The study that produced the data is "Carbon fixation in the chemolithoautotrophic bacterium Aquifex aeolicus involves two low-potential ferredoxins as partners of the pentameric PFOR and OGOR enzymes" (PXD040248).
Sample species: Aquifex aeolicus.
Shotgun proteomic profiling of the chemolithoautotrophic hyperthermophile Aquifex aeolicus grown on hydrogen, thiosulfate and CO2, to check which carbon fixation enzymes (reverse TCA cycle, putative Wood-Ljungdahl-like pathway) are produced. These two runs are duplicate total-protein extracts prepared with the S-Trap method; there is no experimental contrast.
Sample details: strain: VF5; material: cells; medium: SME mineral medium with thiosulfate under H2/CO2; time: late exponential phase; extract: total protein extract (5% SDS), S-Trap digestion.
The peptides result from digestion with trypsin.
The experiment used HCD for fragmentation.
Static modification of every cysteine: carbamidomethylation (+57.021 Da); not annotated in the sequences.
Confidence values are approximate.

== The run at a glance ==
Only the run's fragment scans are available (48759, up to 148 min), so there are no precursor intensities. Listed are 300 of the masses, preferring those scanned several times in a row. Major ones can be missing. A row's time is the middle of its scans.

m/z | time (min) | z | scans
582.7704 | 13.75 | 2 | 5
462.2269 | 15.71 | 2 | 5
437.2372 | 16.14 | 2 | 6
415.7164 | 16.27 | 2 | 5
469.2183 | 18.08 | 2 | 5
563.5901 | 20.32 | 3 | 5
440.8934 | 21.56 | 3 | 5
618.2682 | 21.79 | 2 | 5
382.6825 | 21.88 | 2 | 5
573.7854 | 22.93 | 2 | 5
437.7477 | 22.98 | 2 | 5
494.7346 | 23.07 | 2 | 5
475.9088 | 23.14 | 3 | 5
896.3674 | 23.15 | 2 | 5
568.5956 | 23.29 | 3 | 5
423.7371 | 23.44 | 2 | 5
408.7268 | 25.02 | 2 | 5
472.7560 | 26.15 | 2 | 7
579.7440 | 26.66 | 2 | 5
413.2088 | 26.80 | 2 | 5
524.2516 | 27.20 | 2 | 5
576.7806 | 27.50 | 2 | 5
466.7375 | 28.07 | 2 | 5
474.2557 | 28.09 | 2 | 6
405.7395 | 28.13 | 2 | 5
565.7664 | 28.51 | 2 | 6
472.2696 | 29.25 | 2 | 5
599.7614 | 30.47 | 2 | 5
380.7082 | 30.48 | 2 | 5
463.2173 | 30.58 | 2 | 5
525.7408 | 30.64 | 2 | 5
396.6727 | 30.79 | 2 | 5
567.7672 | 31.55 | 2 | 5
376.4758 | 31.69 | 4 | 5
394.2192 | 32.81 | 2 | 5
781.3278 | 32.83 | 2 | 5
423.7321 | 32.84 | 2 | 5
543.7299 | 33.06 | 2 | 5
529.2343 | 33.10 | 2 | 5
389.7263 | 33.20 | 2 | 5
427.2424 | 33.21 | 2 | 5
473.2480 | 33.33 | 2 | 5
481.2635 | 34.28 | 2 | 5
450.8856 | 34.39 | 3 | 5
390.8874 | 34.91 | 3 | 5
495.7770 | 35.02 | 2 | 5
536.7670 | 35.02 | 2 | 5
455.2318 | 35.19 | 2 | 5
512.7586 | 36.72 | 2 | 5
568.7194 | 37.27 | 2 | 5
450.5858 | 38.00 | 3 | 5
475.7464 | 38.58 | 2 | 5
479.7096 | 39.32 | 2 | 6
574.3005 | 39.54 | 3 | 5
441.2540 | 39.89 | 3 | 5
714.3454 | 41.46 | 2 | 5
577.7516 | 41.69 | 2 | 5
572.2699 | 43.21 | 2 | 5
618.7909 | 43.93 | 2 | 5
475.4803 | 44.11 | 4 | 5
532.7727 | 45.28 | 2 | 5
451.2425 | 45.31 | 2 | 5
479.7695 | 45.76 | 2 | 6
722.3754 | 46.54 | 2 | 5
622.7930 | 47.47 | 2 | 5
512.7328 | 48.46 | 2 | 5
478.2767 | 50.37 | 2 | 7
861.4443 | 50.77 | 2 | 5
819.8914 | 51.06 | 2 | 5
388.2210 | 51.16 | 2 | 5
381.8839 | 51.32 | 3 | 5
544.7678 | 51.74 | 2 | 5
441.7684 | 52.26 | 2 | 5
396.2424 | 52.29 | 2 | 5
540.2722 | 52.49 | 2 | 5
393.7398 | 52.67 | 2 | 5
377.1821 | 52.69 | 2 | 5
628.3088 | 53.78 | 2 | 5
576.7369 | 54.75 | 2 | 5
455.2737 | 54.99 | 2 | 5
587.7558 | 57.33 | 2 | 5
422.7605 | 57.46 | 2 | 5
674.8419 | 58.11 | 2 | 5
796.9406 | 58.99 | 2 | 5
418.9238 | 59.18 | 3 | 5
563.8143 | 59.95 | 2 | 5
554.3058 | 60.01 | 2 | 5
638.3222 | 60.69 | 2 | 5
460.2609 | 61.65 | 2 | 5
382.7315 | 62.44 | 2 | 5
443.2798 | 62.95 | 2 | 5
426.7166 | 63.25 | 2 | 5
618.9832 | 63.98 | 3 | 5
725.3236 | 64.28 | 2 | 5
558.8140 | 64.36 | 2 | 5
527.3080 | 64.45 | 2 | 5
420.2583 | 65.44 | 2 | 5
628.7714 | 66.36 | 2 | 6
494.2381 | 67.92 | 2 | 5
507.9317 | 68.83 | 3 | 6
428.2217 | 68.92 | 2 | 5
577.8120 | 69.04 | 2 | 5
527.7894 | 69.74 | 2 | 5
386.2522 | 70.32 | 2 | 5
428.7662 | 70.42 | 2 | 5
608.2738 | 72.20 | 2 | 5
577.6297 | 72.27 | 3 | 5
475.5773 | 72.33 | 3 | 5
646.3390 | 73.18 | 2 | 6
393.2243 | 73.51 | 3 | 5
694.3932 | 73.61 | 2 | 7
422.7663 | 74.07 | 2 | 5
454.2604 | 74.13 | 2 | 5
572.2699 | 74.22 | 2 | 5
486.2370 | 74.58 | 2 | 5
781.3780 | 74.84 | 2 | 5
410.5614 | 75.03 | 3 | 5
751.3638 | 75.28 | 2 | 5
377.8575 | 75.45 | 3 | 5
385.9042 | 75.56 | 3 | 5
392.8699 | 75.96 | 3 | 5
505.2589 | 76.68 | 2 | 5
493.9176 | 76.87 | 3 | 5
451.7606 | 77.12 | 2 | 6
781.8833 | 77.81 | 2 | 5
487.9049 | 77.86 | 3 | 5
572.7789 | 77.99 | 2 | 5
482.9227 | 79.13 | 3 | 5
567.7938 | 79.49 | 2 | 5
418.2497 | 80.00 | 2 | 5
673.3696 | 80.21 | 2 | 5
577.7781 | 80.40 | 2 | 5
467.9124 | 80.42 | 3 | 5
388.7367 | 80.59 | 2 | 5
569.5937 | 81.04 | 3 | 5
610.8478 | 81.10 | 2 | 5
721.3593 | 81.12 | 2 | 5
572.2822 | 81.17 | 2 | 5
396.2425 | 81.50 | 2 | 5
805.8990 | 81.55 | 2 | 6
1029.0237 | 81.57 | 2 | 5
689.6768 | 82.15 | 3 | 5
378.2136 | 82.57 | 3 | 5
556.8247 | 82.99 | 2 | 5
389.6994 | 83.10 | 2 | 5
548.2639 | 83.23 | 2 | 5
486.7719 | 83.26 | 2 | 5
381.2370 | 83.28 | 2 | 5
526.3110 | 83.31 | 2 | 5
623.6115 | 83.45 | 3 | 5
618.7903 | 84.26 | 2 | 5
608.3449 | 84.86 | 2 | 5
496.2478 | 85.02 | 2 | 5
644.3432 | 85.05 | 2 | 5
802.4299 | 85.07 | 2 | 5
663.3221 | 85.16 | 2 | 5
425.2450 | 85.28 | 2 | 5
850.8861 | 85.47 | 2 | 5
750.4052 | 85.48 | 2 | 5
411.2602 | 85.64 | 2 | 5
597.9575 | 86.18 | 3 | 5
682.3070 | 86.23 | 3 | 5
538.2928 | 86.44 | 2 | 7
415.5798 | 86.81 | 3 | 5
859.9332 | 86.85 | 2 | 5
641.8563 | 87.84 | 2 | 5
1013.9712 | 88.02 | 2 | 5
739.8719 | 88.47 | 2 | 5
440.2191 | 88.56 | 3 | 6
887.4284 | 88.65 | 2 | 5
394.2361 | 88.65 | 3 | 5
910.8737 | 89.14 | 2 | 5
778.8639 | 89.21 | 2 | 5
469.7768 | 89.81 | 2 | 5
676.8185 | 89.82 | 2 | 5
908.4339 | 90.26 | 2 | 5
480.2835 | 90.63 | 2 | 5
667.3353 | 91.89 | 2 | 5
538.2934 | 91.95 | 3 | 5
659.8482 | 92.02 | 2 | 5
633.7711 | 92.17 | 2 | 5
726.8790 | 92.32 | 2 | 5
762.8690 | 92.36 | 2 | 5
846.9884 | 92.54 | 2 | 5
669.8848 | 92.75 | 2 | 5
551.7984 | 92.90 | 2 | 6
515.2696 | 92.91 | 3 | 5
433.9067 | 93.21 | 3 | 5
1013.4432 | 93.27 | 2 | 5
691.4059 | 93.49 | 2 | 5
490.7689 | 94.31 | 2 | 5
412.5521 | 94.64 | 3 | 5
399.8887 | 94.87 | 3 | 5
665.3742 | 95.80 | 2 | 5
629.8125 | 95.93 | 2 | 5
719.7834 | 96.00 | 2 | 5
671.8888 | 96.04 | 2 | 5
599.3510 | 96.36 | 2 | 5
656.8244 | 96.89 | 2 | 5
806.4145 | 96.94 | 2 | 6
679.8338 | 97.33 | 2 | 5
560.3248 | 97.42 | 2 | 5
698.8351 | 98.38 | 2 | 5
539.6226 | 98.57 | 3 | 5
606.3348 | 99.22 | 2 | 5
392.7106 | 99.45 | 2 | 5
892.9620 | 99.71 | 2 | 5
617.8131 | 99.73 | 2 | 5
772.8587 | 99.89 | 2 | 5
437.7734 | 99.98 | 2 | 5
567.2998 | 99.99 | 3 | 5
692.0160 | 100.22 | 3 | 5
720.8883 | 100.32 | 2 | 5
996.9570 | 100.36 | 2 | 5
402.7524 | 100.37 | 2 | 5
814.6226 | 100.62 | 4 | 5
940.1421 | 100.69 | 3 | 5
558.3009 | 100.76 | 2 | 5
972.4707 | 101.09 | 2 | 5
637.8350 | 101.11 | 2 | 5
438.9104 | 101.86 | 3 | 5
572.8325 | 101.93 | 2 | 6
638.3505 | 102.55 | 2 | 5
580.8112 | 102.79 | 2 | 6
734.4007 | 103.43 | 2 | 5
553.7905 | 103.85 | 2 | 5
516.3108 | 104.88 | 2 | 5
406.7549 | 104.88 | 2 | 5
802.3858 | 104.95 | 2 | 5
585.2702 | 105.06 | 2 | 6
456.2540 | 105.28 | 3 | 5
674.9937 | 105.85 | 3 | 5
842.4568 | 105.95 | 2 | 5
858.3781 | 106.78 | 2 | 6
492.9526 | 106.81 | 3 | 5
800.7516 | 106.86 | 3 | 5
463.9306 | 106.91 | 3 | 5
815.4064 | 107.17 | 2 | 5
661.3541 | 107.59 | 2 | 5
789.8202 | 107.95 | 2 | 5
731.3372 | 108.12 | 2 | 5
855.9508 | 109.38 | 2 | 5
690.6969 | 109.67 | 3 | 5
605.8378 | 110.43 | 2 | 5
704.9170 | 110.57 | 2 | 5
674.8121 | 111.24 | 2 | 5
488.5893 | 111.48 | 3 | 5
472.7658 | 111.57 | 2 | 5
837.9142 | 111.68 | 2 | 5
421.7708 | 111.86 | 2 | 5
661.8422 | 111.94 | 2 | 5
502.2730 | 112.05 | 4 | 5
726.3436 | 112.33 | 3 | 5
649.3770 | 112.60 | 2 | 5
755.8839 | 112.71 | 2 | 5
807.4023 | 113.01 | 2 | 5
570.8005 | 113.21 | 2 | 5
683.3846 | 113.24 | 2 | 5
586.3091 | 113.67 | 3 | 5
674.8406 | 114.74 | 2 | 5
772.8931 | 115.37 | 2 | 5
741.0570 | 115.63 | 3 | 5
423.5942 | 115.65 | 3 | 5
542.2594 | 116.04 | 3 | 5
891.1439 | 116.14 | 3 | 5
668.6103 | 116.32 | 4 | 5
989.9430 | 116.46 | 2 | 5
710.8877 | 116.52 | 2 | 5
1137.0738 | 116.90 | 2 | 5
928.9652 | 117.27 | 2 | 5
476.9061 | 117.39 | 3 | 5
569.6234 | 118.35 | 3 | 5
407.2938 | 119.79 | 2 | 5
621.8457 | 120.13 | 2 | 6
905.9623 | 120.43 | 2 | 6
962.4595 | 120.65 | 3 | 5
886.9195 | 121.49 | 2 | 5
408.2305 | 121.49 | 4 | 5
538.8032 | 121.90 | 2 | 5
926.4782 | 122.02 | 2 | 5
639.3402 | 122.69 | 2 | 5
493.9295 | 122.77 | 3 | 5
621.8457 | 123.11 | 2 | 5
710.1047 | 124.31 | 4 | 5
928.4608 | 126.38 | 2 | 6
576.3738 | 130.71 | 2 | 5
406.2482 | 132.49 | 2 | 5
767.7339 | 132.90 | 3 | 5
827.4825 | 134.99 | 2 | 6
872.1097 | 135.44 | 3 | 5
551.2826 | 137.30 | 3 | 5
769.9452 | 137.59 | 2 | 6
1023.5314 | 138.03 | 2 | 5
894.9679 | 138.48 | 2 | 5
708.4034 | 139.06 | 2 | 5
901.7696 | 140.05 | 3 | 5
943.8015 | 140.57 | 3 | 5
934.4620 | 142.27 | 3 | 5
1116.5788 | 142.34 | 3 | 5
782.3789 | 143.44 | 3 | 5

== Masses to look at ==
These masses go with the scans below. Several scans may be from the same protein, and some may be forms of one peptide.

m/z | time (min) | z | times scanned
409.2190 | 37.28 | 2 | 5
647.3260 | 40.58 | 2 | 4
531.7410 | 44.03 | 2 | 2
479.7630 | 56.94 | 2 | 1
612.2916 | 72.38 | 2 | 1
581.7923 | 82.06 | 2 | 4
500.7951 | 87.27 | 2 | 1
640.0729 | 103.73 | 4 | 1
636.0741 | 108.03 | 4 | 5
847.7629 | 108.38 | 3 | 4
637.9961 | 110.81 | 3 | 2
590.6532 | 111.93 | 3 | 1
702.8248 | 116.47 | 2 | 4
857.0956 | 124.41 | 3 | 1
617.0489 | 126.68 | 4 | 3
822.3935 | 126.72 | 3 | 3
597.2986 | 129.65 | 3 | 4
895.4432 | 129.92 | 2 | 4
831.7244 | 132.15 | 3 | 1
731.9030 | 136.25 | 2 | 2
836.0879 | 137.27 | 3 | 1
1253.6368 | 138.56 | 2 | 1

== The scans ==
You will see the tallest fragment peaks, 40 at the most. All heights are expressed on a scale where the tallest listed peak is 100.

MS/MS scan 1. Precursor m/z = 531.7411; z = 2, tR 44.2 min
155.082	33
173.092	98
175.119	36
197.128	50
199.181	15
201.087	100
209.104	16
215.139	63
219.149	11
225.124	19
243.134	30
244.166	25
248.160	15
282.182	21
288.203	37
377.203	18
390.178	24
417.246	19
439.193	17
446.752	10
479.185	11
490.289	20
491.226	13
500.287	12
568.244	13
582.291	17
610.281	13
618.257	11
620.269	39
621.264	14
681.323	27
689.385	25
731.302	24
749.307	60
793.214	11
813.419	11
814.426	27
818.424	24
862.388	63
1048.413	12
Identified fragments: 390.178 -> y3; 491.226 -> y4; 620.269 -> y5; 749.307 -> y6; 862.388 -> y7; 201.087 -> b2; 731.302 -> y6-18; 173.092 -> a2; 439.193 -> ETHA internal
Suggested sequence: AELEETHAY
Probability correct: 99%
Protein: Ribosome hibernation promoting factor (hpf, O67537)

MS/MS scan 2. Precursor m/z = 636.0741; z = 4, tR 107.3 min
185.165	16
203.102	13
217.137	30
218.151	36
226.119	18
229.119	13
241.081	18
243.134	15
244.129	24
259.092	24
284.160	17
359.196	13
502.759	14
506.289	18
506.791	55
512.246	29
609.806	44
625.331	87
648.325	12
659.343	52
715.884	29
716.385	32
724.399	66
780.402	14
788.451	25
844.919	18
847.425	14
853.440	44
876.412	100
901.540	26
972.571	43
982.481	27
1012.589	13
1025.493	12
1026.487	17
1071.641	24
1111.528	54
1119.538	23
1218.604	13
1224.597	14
Identified fragments: 218.151 -> y2; 648.325 -> y6; 876.412 -> y8; 502.759 -> y9^2; 1119.538 -> y10; 1218.604 -> y11; 609.806 -> y11^2; 659.343 -> y12^2; 715.884 -> y13^2; 780.402 -> y14^2; 844.919 -> y15^2; 512.246 -> b4; 625.331 -> b5; 724.399 -> b6; 853.440 -> b7; 982.481 -> b8; 1111.528 -> b9; 1224.597 -> b10; 229.119 -> VE internal; 241.081 -> EE-18 internal; 243.134 -> EI internal; 244.129 -> DK internal; 259.092 -> EE internal; 716.385 -> y13^2 13C
Suggested sequence: ERPEIVEEELVVDKPMSVEDAK
Probability correct: 99%
Protein: Ribosome hibernation promoting factor (hpf, O67537)

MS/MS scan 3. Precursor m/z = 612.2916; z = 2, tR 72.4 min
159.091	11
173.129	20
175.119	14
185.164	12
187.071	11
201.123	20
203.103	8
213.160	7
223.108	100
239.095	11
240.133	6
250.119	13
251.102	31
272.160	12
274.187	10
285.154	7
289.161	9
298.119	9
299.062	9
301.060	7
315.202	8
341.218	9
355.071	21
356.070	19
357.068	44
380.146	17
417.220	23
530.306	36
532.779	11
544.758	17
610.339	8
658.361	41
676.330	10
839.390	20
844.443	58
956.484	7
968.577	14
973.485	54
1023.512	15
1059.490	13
Identified fragments: 175.119 -> y1; 289.161 -> y2; 417.220 -> y3; 530.306 -> y4; 658.361 -> y5; 844.443 -> y6; 973.485 -> y7; 251.102 -> b2; 380.146 -> b3; 223.108 -> a2; 159.091 -> immonium W
Suggested sequence: SYEWQIQNR
Probability correct: 99%
Protein: Putative L-lysine 2,3-aminomutase aq_454 (aq_454, O66761)

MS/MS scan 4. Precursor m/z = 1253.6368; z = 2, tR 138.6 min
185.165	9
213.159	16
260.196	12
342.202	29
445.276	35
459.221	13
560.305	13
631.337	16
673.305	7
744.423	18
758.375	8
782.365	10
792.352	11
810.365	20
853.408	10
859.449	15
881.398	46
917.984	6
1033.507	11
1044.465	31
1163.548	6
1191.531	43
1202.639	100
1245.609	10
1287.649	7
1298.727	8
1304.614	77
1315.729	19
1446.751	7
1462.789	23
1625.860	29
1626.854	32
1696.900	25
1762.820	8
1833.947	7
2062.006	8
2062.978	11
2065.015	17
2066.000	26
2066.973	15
Identified fragments: 260.196 -> y2; 445.276 -> y4; 560.305 -> y5; 631.337 -> y6; 744.423 -> y7; 859.449 -> y8; 1202.639 -> y11; 1315.729 -> y12; 1462.789 -> y13; 1625.860 -> y14; 1696.900 -> y15; 1833.947 -> y16; 673.305 -> b6; 810.365 -> b7; 881.398 -> b8; 1044.465 -> b9; 1191.531 -> b10; 1304.614 -> b11; 1762.820 -> b15; 2062.006 -> b18; 792.352 -> b7-18; 782.365 -> a7; 853.408 -> a8; 459.221 -> PFVD internal; 1626.854 -> y14 13C
Suggested sequence: AELEETHAYFIPFVDIADGQLK
Probability correct: 90%
Protein: Ribosome hibernation promoting factor (hpf, O67537)

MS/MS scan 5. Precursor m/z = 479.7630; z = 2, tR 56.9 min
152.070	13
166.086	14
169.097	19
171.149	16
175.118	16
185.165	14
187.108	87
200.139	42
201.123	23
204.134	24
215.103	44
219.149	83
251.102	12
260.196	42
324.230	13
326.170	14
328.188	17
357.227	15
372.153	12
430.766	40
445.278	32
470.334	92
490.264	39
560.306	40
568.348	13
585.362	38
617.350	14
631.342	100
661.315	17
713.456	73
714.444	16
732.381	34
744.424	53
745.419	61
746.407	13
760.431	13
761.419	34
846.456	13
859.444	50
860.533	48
Relative to scan 4, the neutral mass is about 1547.75 Da lighter. Shared peaks include that scan's y2, y4, y5, y6, y7 and y8.
Identified fragments: 260.196 -> y2; 445.278 -> y4; 560.306 -> y5; 631.342 -> y6; 744.424 -> y7; 859.444 -> y8; 215.103 -> b2; 328.188 -> b3; 187.108 -> a2; 372.153 -> ADGQ internal
Suggested sequence: VDIADGQLK
Probability correct: 99%
Protein: Ribosome hibernation promoting factor (hpf, O67537)

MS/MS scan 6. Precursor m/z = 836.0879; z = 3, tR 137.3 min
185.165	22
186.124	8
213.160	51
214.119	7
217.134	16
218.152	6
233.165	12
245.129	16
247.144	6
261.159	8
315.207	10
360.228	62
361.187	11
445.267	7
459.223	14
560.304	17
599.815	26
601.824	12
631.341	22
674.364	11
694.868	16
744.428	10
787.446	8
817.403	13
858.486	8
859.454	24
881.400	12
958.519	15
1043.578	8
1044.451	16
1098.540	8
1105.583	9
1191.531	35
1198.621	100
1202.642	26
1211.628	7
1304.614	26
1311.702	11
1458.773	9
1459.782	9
Same neutral mass as scan 4, in a different charge state. The peaks in common include scan 4's b8, b10, b11, y5, y6, y7, y8 and y11.
Identified fragments: 560.304 -> y5; 631.341 -> y6; 744.428 -> y7; 859.454 -> y8; 958.519 -> y9; 1105.583 -> y10; 1202.642 -> y11; 601.824 -> y11^2; 881.400 -> b8; 1191.531 -> b10; 1304.614 -> b11; 459.223 -> PFVD internal
Suggested sequence: AELEETHAYFIPFVDIADGQLK
Probability correct: 90%
Protein: Ribosome hibernation promoting factor (hpf, O67537)
Probably co-isolated: IVFLPDQALGNWVAK/2 at m/z 835.97, with 213.160 -> b2; 218.152 -> y2; 360.228 -> b3; 674.364 -> y6; 787.446 -> y7; 858.486 -> y8; 1198.621 -> y11; 1311.702 -> y12; 1458.773 -> y13

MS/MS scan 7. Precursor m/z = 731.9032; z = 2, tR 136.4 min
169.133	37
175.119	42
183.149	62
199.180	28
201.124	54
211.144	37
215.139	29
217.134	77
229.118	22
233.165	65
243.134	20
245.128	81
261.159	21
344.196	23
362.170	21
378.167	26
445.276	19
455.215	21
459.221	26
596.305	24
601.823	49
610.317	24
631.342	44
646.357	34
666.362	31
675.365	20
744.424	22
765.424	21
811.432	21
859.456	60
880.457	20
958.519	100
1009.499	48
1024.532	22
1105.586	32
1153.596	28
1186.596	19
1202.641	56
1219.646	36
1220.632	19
Relative to scan 5, the neutral mass is about 504.28 Da heavier. Shared peaks include that scan's y4, y6, y7 and y8.
Identified fragments: 445.276 -> y4; 631.342 -> y6; 744.424 -> y7; 859.456 -> y8; 958.519 -> y9; 1105.586 -> y10; 1202.641 -> y11; 601.823 -> y11^2; 261.159 -> b2; 233.165 -> a2; 344.196 -> PFV internal; 362.170 -> FVD internal; 459.221 -> PFVD internal
Suggested sequence: FIPFVDIADGQLK
Probability correct: 99%
Protein: Ribosome hibernation promoting factor (hpf, O67537)

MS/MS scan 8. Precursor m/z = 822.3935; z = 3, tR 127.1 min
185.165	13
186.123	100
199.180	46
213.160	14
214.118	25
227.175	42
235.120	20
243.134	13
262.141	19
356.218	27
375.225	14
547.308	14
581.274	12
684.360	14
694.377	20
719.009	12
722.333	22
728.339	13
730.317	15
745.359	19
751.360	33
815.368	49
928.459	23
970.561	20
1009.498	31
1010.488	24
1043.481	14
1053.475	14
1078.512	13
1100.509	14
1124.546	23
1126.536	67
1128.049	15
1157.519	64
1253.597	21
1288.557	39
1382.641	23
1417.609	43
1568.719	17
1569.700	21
Identified fragments: 262.141 -> y2; 375.225 -> y3; 547.308 -> y5; 694.377 -> y6; 1124.546 -> y10; 1253.597 -> y11; 1382.641 -> y12; 1568.719 -> y13; 1009.498 -> y18^2; 719.009 -> y19^3; 1126.536 -> y20^2; 751.360 -> y20^3; 214.118 -> b2; 186.123 -> a2
Suggested sequence: NVPHGAIHAWEEDTDVFTAIDK
Probability correct: 90%
Protein: Ribosome hibernation promoting factor (hpf, O67537)

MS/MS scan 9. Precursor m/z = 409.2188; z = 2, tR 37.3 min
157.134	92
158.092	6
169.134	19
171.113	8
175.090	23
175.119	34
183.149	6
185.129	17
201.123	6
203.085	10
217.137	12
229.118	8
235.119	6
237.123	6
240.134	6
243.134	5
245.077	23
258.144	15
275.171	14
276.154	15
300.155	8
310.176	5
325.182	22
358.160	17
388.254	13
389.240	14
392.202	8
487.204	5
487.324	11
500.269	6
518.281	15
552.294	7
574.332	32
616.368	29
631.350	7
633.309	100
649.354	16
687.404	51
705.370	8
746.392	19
Identified fragments: 276.154 -> y2; 389.240 -> y3; 518.281 -> y4; 633.309 -> y5; 746.392 -> y6; 185.129 -> b2; 300.155 -> b3; 258.144 -> y2-18; 500.269 -> y4-18; 157.134 -> a2; 201.123 -> LD-28 internal; 229.118 -> LD internal; 243.134 -> EL internal; 245.077 -> DE internal; 358.160 -> LDE internal; 487.204 -> DELE internal
Suggested sequence: ALDELEK
Probability correct: 99%
Protein: Ribosome hibernation promoting factor (hpf, O67537)

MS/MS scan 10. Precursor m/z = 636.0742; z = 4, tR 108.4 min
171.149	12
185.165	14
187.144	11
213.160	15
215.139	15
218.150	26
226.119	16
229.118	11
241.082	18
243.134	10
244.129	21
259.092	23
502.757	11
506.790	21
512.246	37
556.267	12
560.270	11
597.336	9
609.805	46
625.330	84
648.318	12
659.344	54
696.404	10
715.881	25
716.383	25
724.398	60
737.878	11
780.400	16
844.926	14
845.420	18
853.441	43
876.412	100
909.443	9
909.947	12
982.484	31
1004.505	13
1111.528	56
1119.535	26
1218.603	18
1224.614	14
Same precursor as scan 2. Recurring here: scan 2's y9^2, y10, y11, y11^2, y12^2, y13^2, y14^2 and y15^2.
Identified fragments: 218.150 -> y2; 648.318 -> y6; 876.412 -> y8; 1004.505 -> y9; 502.757 -> y9^2; 1119.535 -> y10; 560.270 -> y10^2; 1218.603 -> y11; 609.805 -> y11^2; 659.344 -> y12^2; 715.881 -> y13^2; 780.400 -> y14^2; 844.926 -> y15^2; 909.443 -> y16^2; 512.246 -> b4; 625.330 -> b5; 724.398 -> b6; 853.441 -> b7; 982.484 -> b8; 1111.528 -> b9; 556.267 -> b9^2; 1224.614 -> b10; 597.336 -> a5; 696.404 -> a6; 185.165 -> IV-28 internal; 213.160 -> IV internal; 215.139 -> EI-28 internal; 229.118 -> VE internal; 241.082 -> EE-18 internal; 243.134 -> EI internal; 244.129 -> DK internal; 259.092 -> EE internal; 716.383 -> y13^2 13C; 845.420 -> y15^2 13C; 909.947 -> y16^2 13C
Suggested sequence: ERPEIVEEELVVDKPMSVEDAK
Probability correct: 98%
Protein: Ribosome hibernation promoting factor (hpf, O67537)

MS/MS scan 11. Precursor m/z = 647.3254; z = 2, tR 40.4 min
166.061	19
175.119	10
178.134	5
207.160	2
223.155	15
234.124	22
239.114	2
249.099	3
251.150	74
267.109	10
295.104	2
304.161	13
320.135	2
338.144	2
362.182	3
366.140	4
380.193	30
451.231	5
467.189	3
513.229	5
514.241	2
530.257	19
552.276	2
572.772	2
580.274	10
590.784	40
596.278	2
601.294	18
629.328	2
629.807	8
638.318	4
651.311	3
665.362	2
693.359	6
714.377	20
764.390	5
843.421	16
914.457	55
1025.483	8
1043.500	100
Identified fragments: 175.119 -> y1; 304.161 -> y2; 530.257 -> y4; 601.294 -> y5; 714.377 -> y6; 843.421 -> y7; 914.457 -> y8; 1043.500 -> y9; 590.784 -> y10^2; 251.150 -> b2; 380.193 -> b3; 451.231 -> b4; 580.274 -> b5; 693.359 -> b6; 764.390 -> b7; 513.229 -> y4-17; 1025.483 -> y9-18; 362.182 -> b3-18; 223.155 -> a2; 552.276 -> a5; 665.362 -> a6; 638.318 -> p-18^2; 239.114 -> HE-28 internal; 249.099 -> HE-18 internal; 267.109 -> HE internal; 320.135 -> HEA-18 internal; 338.144 -> HEA internal; 467.189 -> HEAE internal
Suggested sequence: LHEAELAPEER
Probability correct: 99%
Protein: Ribosome hibernation promoting factor (hpf, O67537)

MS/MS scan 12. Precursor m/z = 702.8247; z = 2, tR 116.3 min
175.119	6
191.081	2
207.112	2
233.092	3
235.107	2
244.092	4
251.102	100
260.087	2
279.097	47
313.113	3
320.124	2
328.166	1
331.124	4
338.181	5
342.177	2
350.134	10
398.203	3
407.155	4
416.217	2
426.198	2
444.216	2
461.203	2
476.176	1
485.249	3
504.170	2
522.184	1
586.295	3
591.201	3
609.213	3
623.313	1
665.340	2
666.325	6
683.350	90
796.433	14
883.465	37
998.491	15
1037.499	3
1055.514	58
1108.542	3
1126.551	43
Identified fragments: 175.119 -> y1; 338.181 -> y2; 485.249 -> y3; 586.295 -> y4; 683.350 -> y5; 796.433 -> y6; 883.465 -> y7; 998.491 -> y8; 1055.514 -> y9; 1126.551 -> y10; 279.097 -> b2; 350.134 -> b3; 407.155 -> b4; 522.184 -> b5; 609.213 -> b6; 665.340 -> y5-18; 666.325 -> y5-17; 1037.499 -> y9-18; 1108.542 -> y10-18; 504.170 -> b5-18; 591.201 -> b6-18; 251.102 -> a2; 207.112 -> YA-28 internal; 235.107 -> YA internal; 244.092 -> AGD internal; 260.087 -> GDS internal; 331.124 -> AGDS internal
Suggested sequence: DYAGDSLPTFYR
Probability correct: 99%
Protein: Ribosome hibernation promoting factor (hpf, O67537)

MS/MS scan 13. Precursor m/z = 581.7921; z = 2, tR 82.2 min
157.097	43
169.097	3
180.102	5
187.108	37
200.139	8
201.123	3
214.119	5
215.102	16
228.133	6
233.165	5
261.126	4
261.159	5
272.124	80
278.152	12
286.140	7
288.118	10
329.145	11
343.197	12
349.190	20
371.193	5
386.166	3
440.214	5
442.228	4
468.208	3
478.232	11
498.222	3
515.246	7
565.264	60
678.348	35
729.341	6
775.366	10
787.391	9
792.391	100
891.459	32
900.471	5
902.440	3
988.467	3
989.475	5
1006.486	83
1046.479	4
Identified fragments: 278.152 -> y2; 349.190 -> y3; 478.232 -> y4; 565.264 -> y5; 678.348 -> y6; 792.391 -> y7; 891.459 -> y8; 1006.486 -> y9; 157.097 -> b2; 272.124 -> b3; 371.193 -> b4; 261.126 -> y2-17; 775.366 -> y7-17; 988.467 -> y9-18; 468.208 -> b5-17; 343.197 -> a4; 187.108 -> VD-28 internal; 200.139 -> NI-28 internal; 201.123 -> IS internal; 214.119 -> VN internal; 215.102 -> VD internal; 228.133 -> NI internal; 288.118 -> SEA internal; 329.145 -> DVN internal; 442.228 -> DVNI internal
Suggested sequence: GVDVNISEAMK
Probability correct: 99%
Protein: Ribosome hibernation promoting factor (hpf, O67537)

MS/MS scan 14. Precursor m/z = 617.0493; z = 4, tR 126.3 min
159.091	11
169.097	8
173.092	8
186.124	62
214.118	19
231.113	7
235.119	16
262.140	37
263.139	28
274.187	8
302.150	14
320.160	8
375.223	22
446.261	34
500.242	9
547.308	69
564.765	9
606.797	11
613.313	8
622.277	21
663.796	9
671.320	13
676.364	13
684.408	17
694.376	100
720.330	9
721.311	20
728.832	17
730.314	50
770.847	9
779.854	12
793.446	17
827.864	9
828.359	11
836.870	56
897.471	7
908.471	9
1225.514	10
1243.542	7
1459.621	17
Same neutral mass as scan 8, in a different charge state. Shared peaks include scan 8's b2, y2, y3, y5 and y6.
Identified fragments: 262.140 -> y2; 375.223 -> y3; 446.261 -> y4; 547.308 -> y5; 694.376 -> y6; 793.446 -> y7; 908.471 -> y8; 214.118 -> b2; 897.471 -> b9; 606.797 -> b11^2; 671.320 -> b12^2; 728.832 -> b13^2; 836.870 -> b15^2; 676.364 -> y6-18; 770.847 -> b14-17^2; 827.864 -> b15-18^2; 828.359 -> b15-17^2; 186.124 -> a2; 173.092 -> TA internal; 235.119 -> PH internal; 302.150 -> FTA-18 internal; 320.160 -> FTA internal; 159.091 -> immonium W
Suggested sequence: NVPHGAIHAWEEDTDVFTAIDK
Probability correct: 99%
Protein: Ribosome hibernation promoting factor (hpf, O67537)

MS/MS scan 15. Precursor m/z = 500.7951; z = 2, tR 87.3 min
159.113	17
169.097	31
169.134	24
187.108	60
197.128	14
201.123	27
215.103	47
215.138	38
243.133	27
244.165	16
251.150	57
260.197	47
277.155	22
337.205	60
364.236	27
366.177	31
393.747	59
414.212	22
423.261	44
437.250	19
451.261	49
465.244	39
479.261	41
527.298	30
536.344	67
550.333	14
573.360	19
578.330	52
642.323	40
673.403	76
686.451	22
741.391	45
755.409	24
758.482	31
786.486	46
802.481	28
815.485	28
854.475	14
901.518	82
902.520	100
Identified fragments: 260.197 -> y2; 423.261 -> y3; 536.344 -> y4; 673.403 -> y5; 337.205 -> y5^2; 786.486 -> y6; 393.747 -> y6^2; 901.518 -> y7; 451.261 -> y7^2; 215.103 -> b2; 465.244 -> b4; 578.330 -> b5; 741.391 -> b6; 854.475 -> b7; 187.108 -> a2; 437.250 -> a4; 550.333 -> a5; 251.150 -> LH internal; 277.155 -> LY internal; 364.236 -> LHL internal; 366.177 -> DLH internal; 414.212 -> HLY internal; 479.261 -> DLHL internal; 527.298 -> LHLY internal
Suggested sequence: VDLHLYLK
Probability correct: 99%
Protein: Ribosome hibernation promoting factor (hpf, O67537)

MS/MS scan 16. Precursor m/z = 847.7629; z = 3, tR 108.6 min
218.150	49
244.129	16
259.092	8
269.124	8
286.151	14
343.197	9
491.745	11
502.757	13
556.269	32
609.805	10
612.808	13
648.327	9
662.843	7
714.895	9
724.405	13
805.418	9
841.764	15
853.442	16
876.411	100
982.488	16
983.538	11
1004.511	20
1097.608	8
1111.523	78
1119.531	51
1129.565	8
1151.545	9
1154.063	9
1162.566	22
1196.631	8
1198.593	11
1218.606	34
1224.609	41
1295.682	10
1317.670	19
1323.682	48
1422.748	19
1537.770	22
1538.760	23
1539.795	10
The same neutral mass as scan 2, in a different charge state. The peaks in common include scan 2's b10, y2, y6, y8, y9^2, y10, y11 and y11^2.
Identified fragments: 218.150 -> y2; 648.327 -> y6; 876.411 -> y8; 1004.511 -> y9; 502.757 -> y9^2; 1119.531 -> y10; 1218.606 -> y11; 609.805 -> y11^2; 1317.670 -> y12; 286.151 -> b2; 724.405 -> b6; 853.442 -> b7; 982.488 -> b8; 491.745 -> b8^2; 1111.523 -> b9; 556.269 -> b9^2; 1224.609 -> b10; 612.808 -> b10^2; 1323.682 -> b11; 1422.748 -> b12; 1537.770 -> b13; 1162.566 -> b20^2; 269.124 -> b2-17; 1154.063 -> b20-17^2; 1295.682 -> a11; 841.764 -> p-18^3; 244.129 -> DK internal; 259.092 -> EE internal; 343.197 -> VDK internal
Suggested sequence: ERPEIVEEELVVDKPMSVEDAK
Probability correct: 98%
Protein: Ribosome hibernation promoting factor (hpf, O67537)

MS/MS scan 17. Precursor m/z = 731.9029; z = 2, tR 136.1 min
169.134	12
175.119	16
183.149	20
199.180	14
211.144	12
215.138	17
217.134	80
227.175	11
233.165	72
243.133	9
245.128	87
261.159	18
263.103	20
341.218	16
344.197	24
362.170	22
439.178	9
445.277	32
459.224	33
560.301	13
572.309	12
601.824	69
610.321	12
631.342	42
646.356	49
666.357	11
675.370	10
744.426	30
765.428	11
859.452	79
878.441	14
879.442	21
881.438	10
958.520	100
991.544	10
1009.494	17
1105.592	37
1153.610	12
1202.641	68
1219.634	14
Same precursor as scan 7 and at about the same time. The peaks in common include that scan's y4, y6, y7, y8, y9, y10, y11 and y11^2.
Identified fragments: 445.277 -> y4; 560.301 -> y5; 631.342 -> y6; 744.426 -> y7; 859.452 -> y8; 958.520 -> y9; 1105.592 -> y10; 1202.641 -> y11; 601.824 -> y11^2; 261.159 -> b2; 233.165 -> a2; 183.149 -> IP-28 internal; 211.144 -> IP internal; 217.134 -> PF-28 internal; 245.128 -> PF internal; 344.197 -> PFV internal; 362.170 -> FVD internal; 459.224 -> PFVD internal; 572.309 -> PFVDI internal
Suggested sequence: FIPFVDIADGQLK
Probability correct: 99%
Protein: Ribosome hibernation promoting factor (hpf, O67537)

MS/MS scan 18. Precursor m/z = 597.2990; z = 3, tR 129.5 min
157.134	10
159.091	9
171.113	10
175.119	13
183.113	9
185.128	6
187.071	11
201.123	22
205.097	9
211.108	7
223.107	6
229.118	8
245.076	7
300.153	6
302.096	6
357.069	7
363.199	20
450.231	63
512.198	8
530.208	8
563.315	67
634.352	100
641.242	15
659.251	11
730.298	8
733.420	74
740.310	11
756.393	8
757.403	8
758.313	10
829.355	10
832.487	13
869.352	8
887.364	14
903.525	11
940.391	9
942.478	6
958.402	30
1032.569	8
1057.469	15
Identified fragments: 175.119 -> y1; 363.199 -> y3; 450.231 -> y4; 563.315 -> y5; 634.352 -> y6; 733.420 -> y7; 832.487 -> y8; 903.525 -> y9; 1032.569 -> y10; 229.118 -> b2; 530.208 -> b5; 659.251 -> b6; 758.313 -> b7; 887.364 -> b8; 958.402 -> b9; 1057.469 -> b10; 211.108 -> b2-18; 512.198 -> b5-18; 641.242 -> b6-18; 740.310 -> b7-18; 869.352 -> b8-18; 940.391 -> b9-18; 201.123 -> a2; 157.134 -> AI-28 internal; 171.113 -> AV internal; 185.128 -> AI internal; 187.071 -> GE internal; 245.076 -> ED internal; 300.153 -> VEA internal; 302.096 -> GED internal
Suggested sequence: EVGEDEVEAVVAISSTR
Probability correct: 99%
Protein: Ribosome hibernation promoting factor (hpf, O67537)

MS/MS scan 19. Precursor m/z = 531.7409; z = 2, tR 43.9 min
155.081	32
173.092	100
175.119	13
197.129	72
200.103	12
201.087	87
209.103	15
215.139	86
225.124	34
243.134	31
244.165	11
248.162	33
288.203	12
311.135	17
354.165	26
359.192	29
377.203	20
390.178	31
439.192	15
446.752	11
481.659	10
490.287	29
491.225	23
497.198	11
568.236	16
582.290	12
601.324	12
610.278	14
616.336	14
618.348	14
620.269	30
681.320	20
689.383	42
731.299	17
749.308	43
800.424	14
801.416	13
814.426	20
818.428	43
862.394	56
Same precursor as scan 1 and at about the same time. The peaks in common include that scan's b2, y3, y4, y5, y6 and y7.
Identified fragments: 390.178 -> y3; 491.225 -> y4; 620.269 -> y5; 749.308 -> y6; 862.394 -> y7; 201.087 -> b2; 731.299 -> y6-18; 173.092 -> a2; 439.192 -> ETHA internal; 497.198 -> EETH internal
Suggested sequence: AELEETHAY
Probability correct: 99%
Protein: Ribosome hibernation promoting factor (hpf, O67537)

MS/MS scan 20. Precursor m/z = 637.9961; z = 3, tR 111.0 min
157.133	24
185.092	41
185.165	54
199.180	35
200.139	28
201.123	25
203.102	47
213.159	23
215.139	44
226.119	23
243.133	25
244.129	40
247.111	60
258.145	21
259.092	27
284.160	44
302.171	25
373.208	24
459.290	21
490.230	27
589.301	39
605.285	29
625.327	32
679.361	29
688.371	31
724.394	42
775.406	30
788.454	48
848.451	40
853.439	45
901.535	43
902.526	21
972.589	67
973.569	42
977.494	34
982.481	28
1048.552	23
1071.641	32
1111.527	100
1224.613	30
Against scan 16, the neutral mass is about 629.30 Da lighter. Recurring here: scan 16's b6, b7, b8, b9 and b10. Moved by the same mass: that scan's y8 to 247.111 (y2 here), y10 to 490.230 (y4 here), y11 to 589.301 (y5 here), y12 to 688.371 (y6 here).
Identified fragments: 247.111 -> y2; 490.230 -> y4; 589.301 -> y5; 688.371 -> y6; 625.327 -> b5; 724.394 -> b6; 853.439 -> b7; 982.481 -> b8; 1111.527 -> b9; 1224.613 -> b10
Suggested sequence: ERPEIVEEELVVDKPM
Probability correct: 99%
Protein: Ribosome hibernation promoting factor (hpf, O67537)

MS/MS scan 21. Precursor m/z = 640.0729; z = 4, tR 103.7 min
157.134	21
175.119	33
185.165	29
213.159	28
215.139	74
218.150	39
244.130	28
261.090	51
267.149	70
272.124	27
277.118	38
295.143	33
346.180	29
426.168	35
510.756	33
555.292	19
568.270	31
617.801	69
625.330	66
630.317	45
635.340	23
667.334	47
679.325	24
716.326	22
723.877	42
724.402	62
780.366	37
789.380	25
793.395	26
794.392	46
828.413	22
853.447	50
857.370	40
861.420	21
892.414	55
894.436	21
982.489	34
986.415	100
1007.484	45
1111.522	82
Compared with scan 10, this peptide measures about 15.99 Da heavier. Recurring here: scan 10's b5, b6, b7, b8, b9 and y2. Shifted by that mass, divided by the ion's charge: scan 10's y8 to 892.414, y9^2 to 510.756, y10^2 to 568.270, y11^2 to 617.801, y12^2 to 667.334.
Identified fragments: 218.150 -> y2; 892.414 -> y8; 510.756 -> y9^2; 568.270 -> y10^2; 617.801 -> y11^2; 667.334 -> y12^2; 723.877 -> y13^2; 625.330 -> b5; 724.402 -> b6; 853.447 -> b7; 982.489 -> b8; 1111.522 -> b9; 630.317 -> y6-18; 828.413 -> y8-64; 635.340 -> y12-64^2; 185.165 -> IV-28 internal; 213.159 -> IV internal; 244.130 -> DK internal
Suggested sequence: ERPEIVEEELVVDKPM(+15.99)SVEDAK
Probability correct: 99%
Protein: Ribosome hibernation promoting factor (hpf, O67537)

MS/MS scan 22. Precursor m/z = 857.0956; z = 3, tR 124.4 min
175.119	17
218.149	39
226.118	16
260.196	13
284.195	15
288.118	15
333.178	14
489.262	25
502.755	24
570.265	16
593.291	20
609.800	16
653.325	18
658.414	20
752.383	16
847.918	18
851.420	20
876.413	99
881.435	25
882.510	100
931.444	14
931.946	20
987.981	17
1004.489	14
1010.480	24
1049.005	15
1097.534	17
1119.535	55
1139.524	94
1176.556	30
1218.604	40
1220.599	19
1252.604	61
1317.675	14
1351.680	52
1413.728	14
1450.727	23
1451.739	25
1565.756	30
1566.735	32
Identified fragments: no assignments
Suggested sequence: no reliable match

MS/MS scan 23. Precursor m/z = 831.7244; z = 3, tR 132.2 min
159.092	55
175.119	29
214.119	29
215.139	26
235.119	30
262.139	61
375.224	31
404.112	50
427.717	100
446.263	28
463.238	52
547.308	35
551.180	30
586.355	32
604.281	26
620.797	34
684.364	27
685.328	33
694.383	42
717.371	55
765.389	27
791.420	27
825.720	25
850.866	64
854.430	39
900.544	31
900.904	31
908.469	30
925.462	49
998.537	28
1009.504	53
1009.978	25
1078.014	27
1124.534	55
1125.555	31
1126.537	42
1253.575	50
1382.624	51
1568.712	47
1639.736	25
Relative to scan 14, this peptide measures about 27.98 Da heavier. The peaks in common include scan 14's y2, y3, y4, y5, y6 and y8. Shifted by that mass, divided by the ion's charge: scan 14's b9 to 925.462, b11^2 to 620.797, b15^2 to 850.866.
Identified fragments: 262.139 -> y2; 375.224 -> y3; 446.263 -> y4; 547.308 -> y5; 694.383 -> y6; 908.469 -> y8; 1009.504 -> y9; 1124.534 -> y10; 1253.575 -> y11; 1382.624 -> y12; 1568.712 -> y13; 1639.736 -> y14; 1078.014 -> y19^2; 1126.537 -> y20^2; 604.281 -> b6; 717.371 -> b7; 854.430 -> b8; 427.717 -> b8^2; 925.462 -> b9; 463.238 -> b9^2; 620.797 -> b11^2; 685.328 -> b12^2; 850.866 -> b15^2; 214.119 -> a2; 825.720 -> p-18^3; 235.119 -> PH internal; 159.092 -> immonium W
Suggested sequence: (+27.99)-NVPHGAIHAWEEDTDVFTAIDK
Probability correct: 60%
Also possible: other (40%)
Protein: Ribosome hibernation promoting factor (hpf, O67537), if the peptide is right

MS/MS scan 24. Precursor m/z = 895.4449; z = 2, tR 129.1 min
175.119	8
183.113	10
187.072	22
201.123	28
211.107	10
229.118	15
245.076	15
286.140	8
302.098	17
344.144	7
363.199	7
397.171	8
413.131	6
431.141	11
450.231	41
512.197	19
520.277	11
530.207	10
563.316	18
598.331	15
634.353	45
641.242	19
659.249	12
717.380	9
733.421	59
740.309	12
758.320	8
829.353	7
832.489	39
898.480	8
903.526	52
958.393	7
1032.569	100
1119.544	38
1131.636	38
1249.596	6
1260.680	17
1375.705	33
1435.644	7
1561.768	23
The same neutral mass as scan 18, in a different charge state and at about the same time. Recurring here: scan 18's y3, y4, y5, y6, y7, y8, y9 and y10.
Identified fragments: 175.119 -> y1; 363.199 -> y3; 450.231 -> y4; 563.316 -> y5; 634.353 -> y6; 733.421 -> y7; 832.489 -> y8; 903.526 -> y9; 1032.569 -> y10; 1131.636 -> y11; 1260.680 -> y12; 1375.705 -> y13; 1561.768 -> y15; 229.118 -> b2; 286.140 -> b3; 530.207 -> b5; 659.249 -> b6; 758.320 -> b7; 958.393 -> b9; 211.107 -> b2-18; 397.171 -> b4-18; 512.197 -> b5-18; 641.242 -> b6-18; 740.309 -> b7-18; 201.123 -> a2; 187.072 -> GE internal; 245.076 -> ED internal; 302.098 -> GED internal; 344.144 -> DEV internal; 431.141 -> GEDE internal
Suggested sequence: EVGEDEVEAVVAISSTR
Probability correct: 99%
Protein: Ribosome hibernation promoting factor (hpf, O67537)

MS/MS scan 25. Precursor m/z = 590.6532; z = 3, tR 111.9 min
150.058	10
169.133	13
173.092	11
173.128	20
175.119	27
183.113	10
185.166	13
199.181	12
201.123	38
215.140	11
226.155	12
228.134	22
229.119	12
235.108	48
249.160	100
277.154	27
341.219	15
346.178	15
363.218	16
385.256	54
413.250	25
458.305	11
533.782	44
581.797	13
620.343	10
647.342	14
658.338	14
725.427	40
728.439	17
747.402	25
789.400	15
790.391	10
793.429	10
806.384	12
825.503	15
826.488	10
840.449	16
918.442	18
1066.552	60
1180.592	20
Identified fragments: 175.119 -> y1; 385.256 -> y3; 725.427 -> y6; 363.218 -> y6^2; 840.449 -> y7; 1066.552 -> y9; 533.782 -> y9^2; 1180.592 -> y10; 647.342 -> y11^2; 747.402 -> y13^2; 277.154 -> b2; 581.797 -> y10-18^2; 346.178 -> b3-18; 249.160 -> a2; 173.128 -> LS-28 internal; 183.113 -> LS-18 internal; 201.123 -> LS internal; 226.155 -> PK internal; 228.134 -> IN internal; 341.219 -> LIN internal
Suggested sequence: YLSLINPEDPKDPIR
Probability correct: 99%
Protein: Putative L-lysine 2,3-aminomutase aq_454 (aq_454, O66761)

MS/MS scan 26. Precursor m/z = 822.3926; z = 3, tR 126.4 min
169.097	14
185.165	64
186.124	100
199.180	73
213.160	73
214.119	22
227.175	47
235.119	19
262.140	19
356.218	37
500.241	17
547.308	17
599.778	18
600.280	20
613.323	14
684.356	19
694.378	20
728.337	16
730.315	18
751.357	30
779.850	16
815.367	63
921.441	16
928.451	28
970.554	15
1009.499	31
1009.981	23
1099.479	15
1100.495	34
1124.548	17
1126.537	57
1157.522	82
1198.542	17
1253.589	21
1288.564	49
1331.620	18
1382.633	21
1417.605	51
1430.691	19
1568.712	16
Same precursor as scan 8. Recurring here: that scan's y5, y6, y10, y11, y12, y13, y20^2 and y20^3.
Identified fragments: 262.140 -> y2; 547.308 -> y5; 694.378 -> y6; 1124.548 -> y10; 1253.589 -> y11; 1382.633 -> y12; 1568.712 -> y13; 1126.537 -> y20^2; 751.357 -> y20^3; 214.119 -> b2; 186.124 -> a2; 613.323 -> PHGAIH internal
Suggested sequence: NVPHGAIHAWEEDTDVFTAIDK
Probability correct: 90%
Protein: Ribosome hibernation promoting factor (hpf, O67537)

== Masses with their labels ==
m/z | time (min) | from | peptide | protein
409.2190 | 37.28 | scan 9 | ALDELEK | hpf
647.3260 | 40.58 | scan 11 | LHEAELAPEER | hpf
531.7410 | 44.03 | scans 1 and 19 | AELEETHAY | hpf
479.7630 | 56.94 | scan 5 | VDIADGQLK | hpf
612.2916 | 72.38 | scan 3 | SYEWQIQNR | aq_454
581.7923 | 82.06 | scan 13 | GVDVNISEAMK | hpf
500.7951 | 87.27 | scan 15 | VDLHLYLK | hpf
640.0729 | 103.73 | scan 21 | ERPEIVEEELVVDKPM(+15.99)SVEDAK | hpf
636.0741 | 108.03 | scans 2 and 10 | ERPEIVEEELVVDKPMSVEDAK | hpf
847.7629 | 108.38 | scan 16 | ERPEIVEEELVVDKPMSVEDAK | hpf
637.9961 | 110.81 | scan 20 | ERPEIVEEELVVDKPM | hpf
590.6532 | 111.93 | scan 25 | YLSLINPEDPKDPIR | aq_454
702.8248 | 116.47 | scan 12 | DYAGDSLPTFYR | hpf
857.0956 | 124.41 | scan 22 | not assigned | -
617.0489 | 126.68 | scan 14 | NVPHGAIHAWEEDTDVFTAIDK | hpf
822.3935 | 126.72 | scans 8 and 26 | NVPHGAIHAWEEDTDVFTAIDK | hpf
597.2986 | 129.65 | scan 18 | EVGEDEVEAVVAISSTR | hpf
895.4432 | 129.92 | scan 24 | EVGEDEVEAVVAISSTR | hpf
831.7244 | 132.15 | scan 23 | (+27.99)-NVPHGAIHAWEEDTDVFTAIDK (uncertain) | hpf, if the peptide is right
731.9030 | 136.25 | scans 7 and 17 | FIPFVDIADGQLK | hpf
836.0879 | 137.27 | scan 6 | AELEETHAYFIPFVDIADGQLK | hpf
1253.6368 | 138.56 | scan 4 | AELEETHAYFIPFVDIADGQLK | hpf

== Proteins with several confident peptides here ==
- Scans 1, 2, 4, 5, 6, 7, 8, 9, 10, 11, 12, 13, 14, 15, 16, 17, 18, 19, 20, 21, 24 and 26: 13 peptides of Ribosome hibernation promoting factor (hpf, O67537). These scans cover residues 26-36, 52-68, 73-121 and 144-198 of its 218 residues. Scan 23 may belong here too.
- Scans 3 and 25: 2 peptides of Putative L-lysine 2,3-aminomutase aq_454 (aq_454, O66761). These scans cover residues 15-23 and 59-73 of its 370 residues.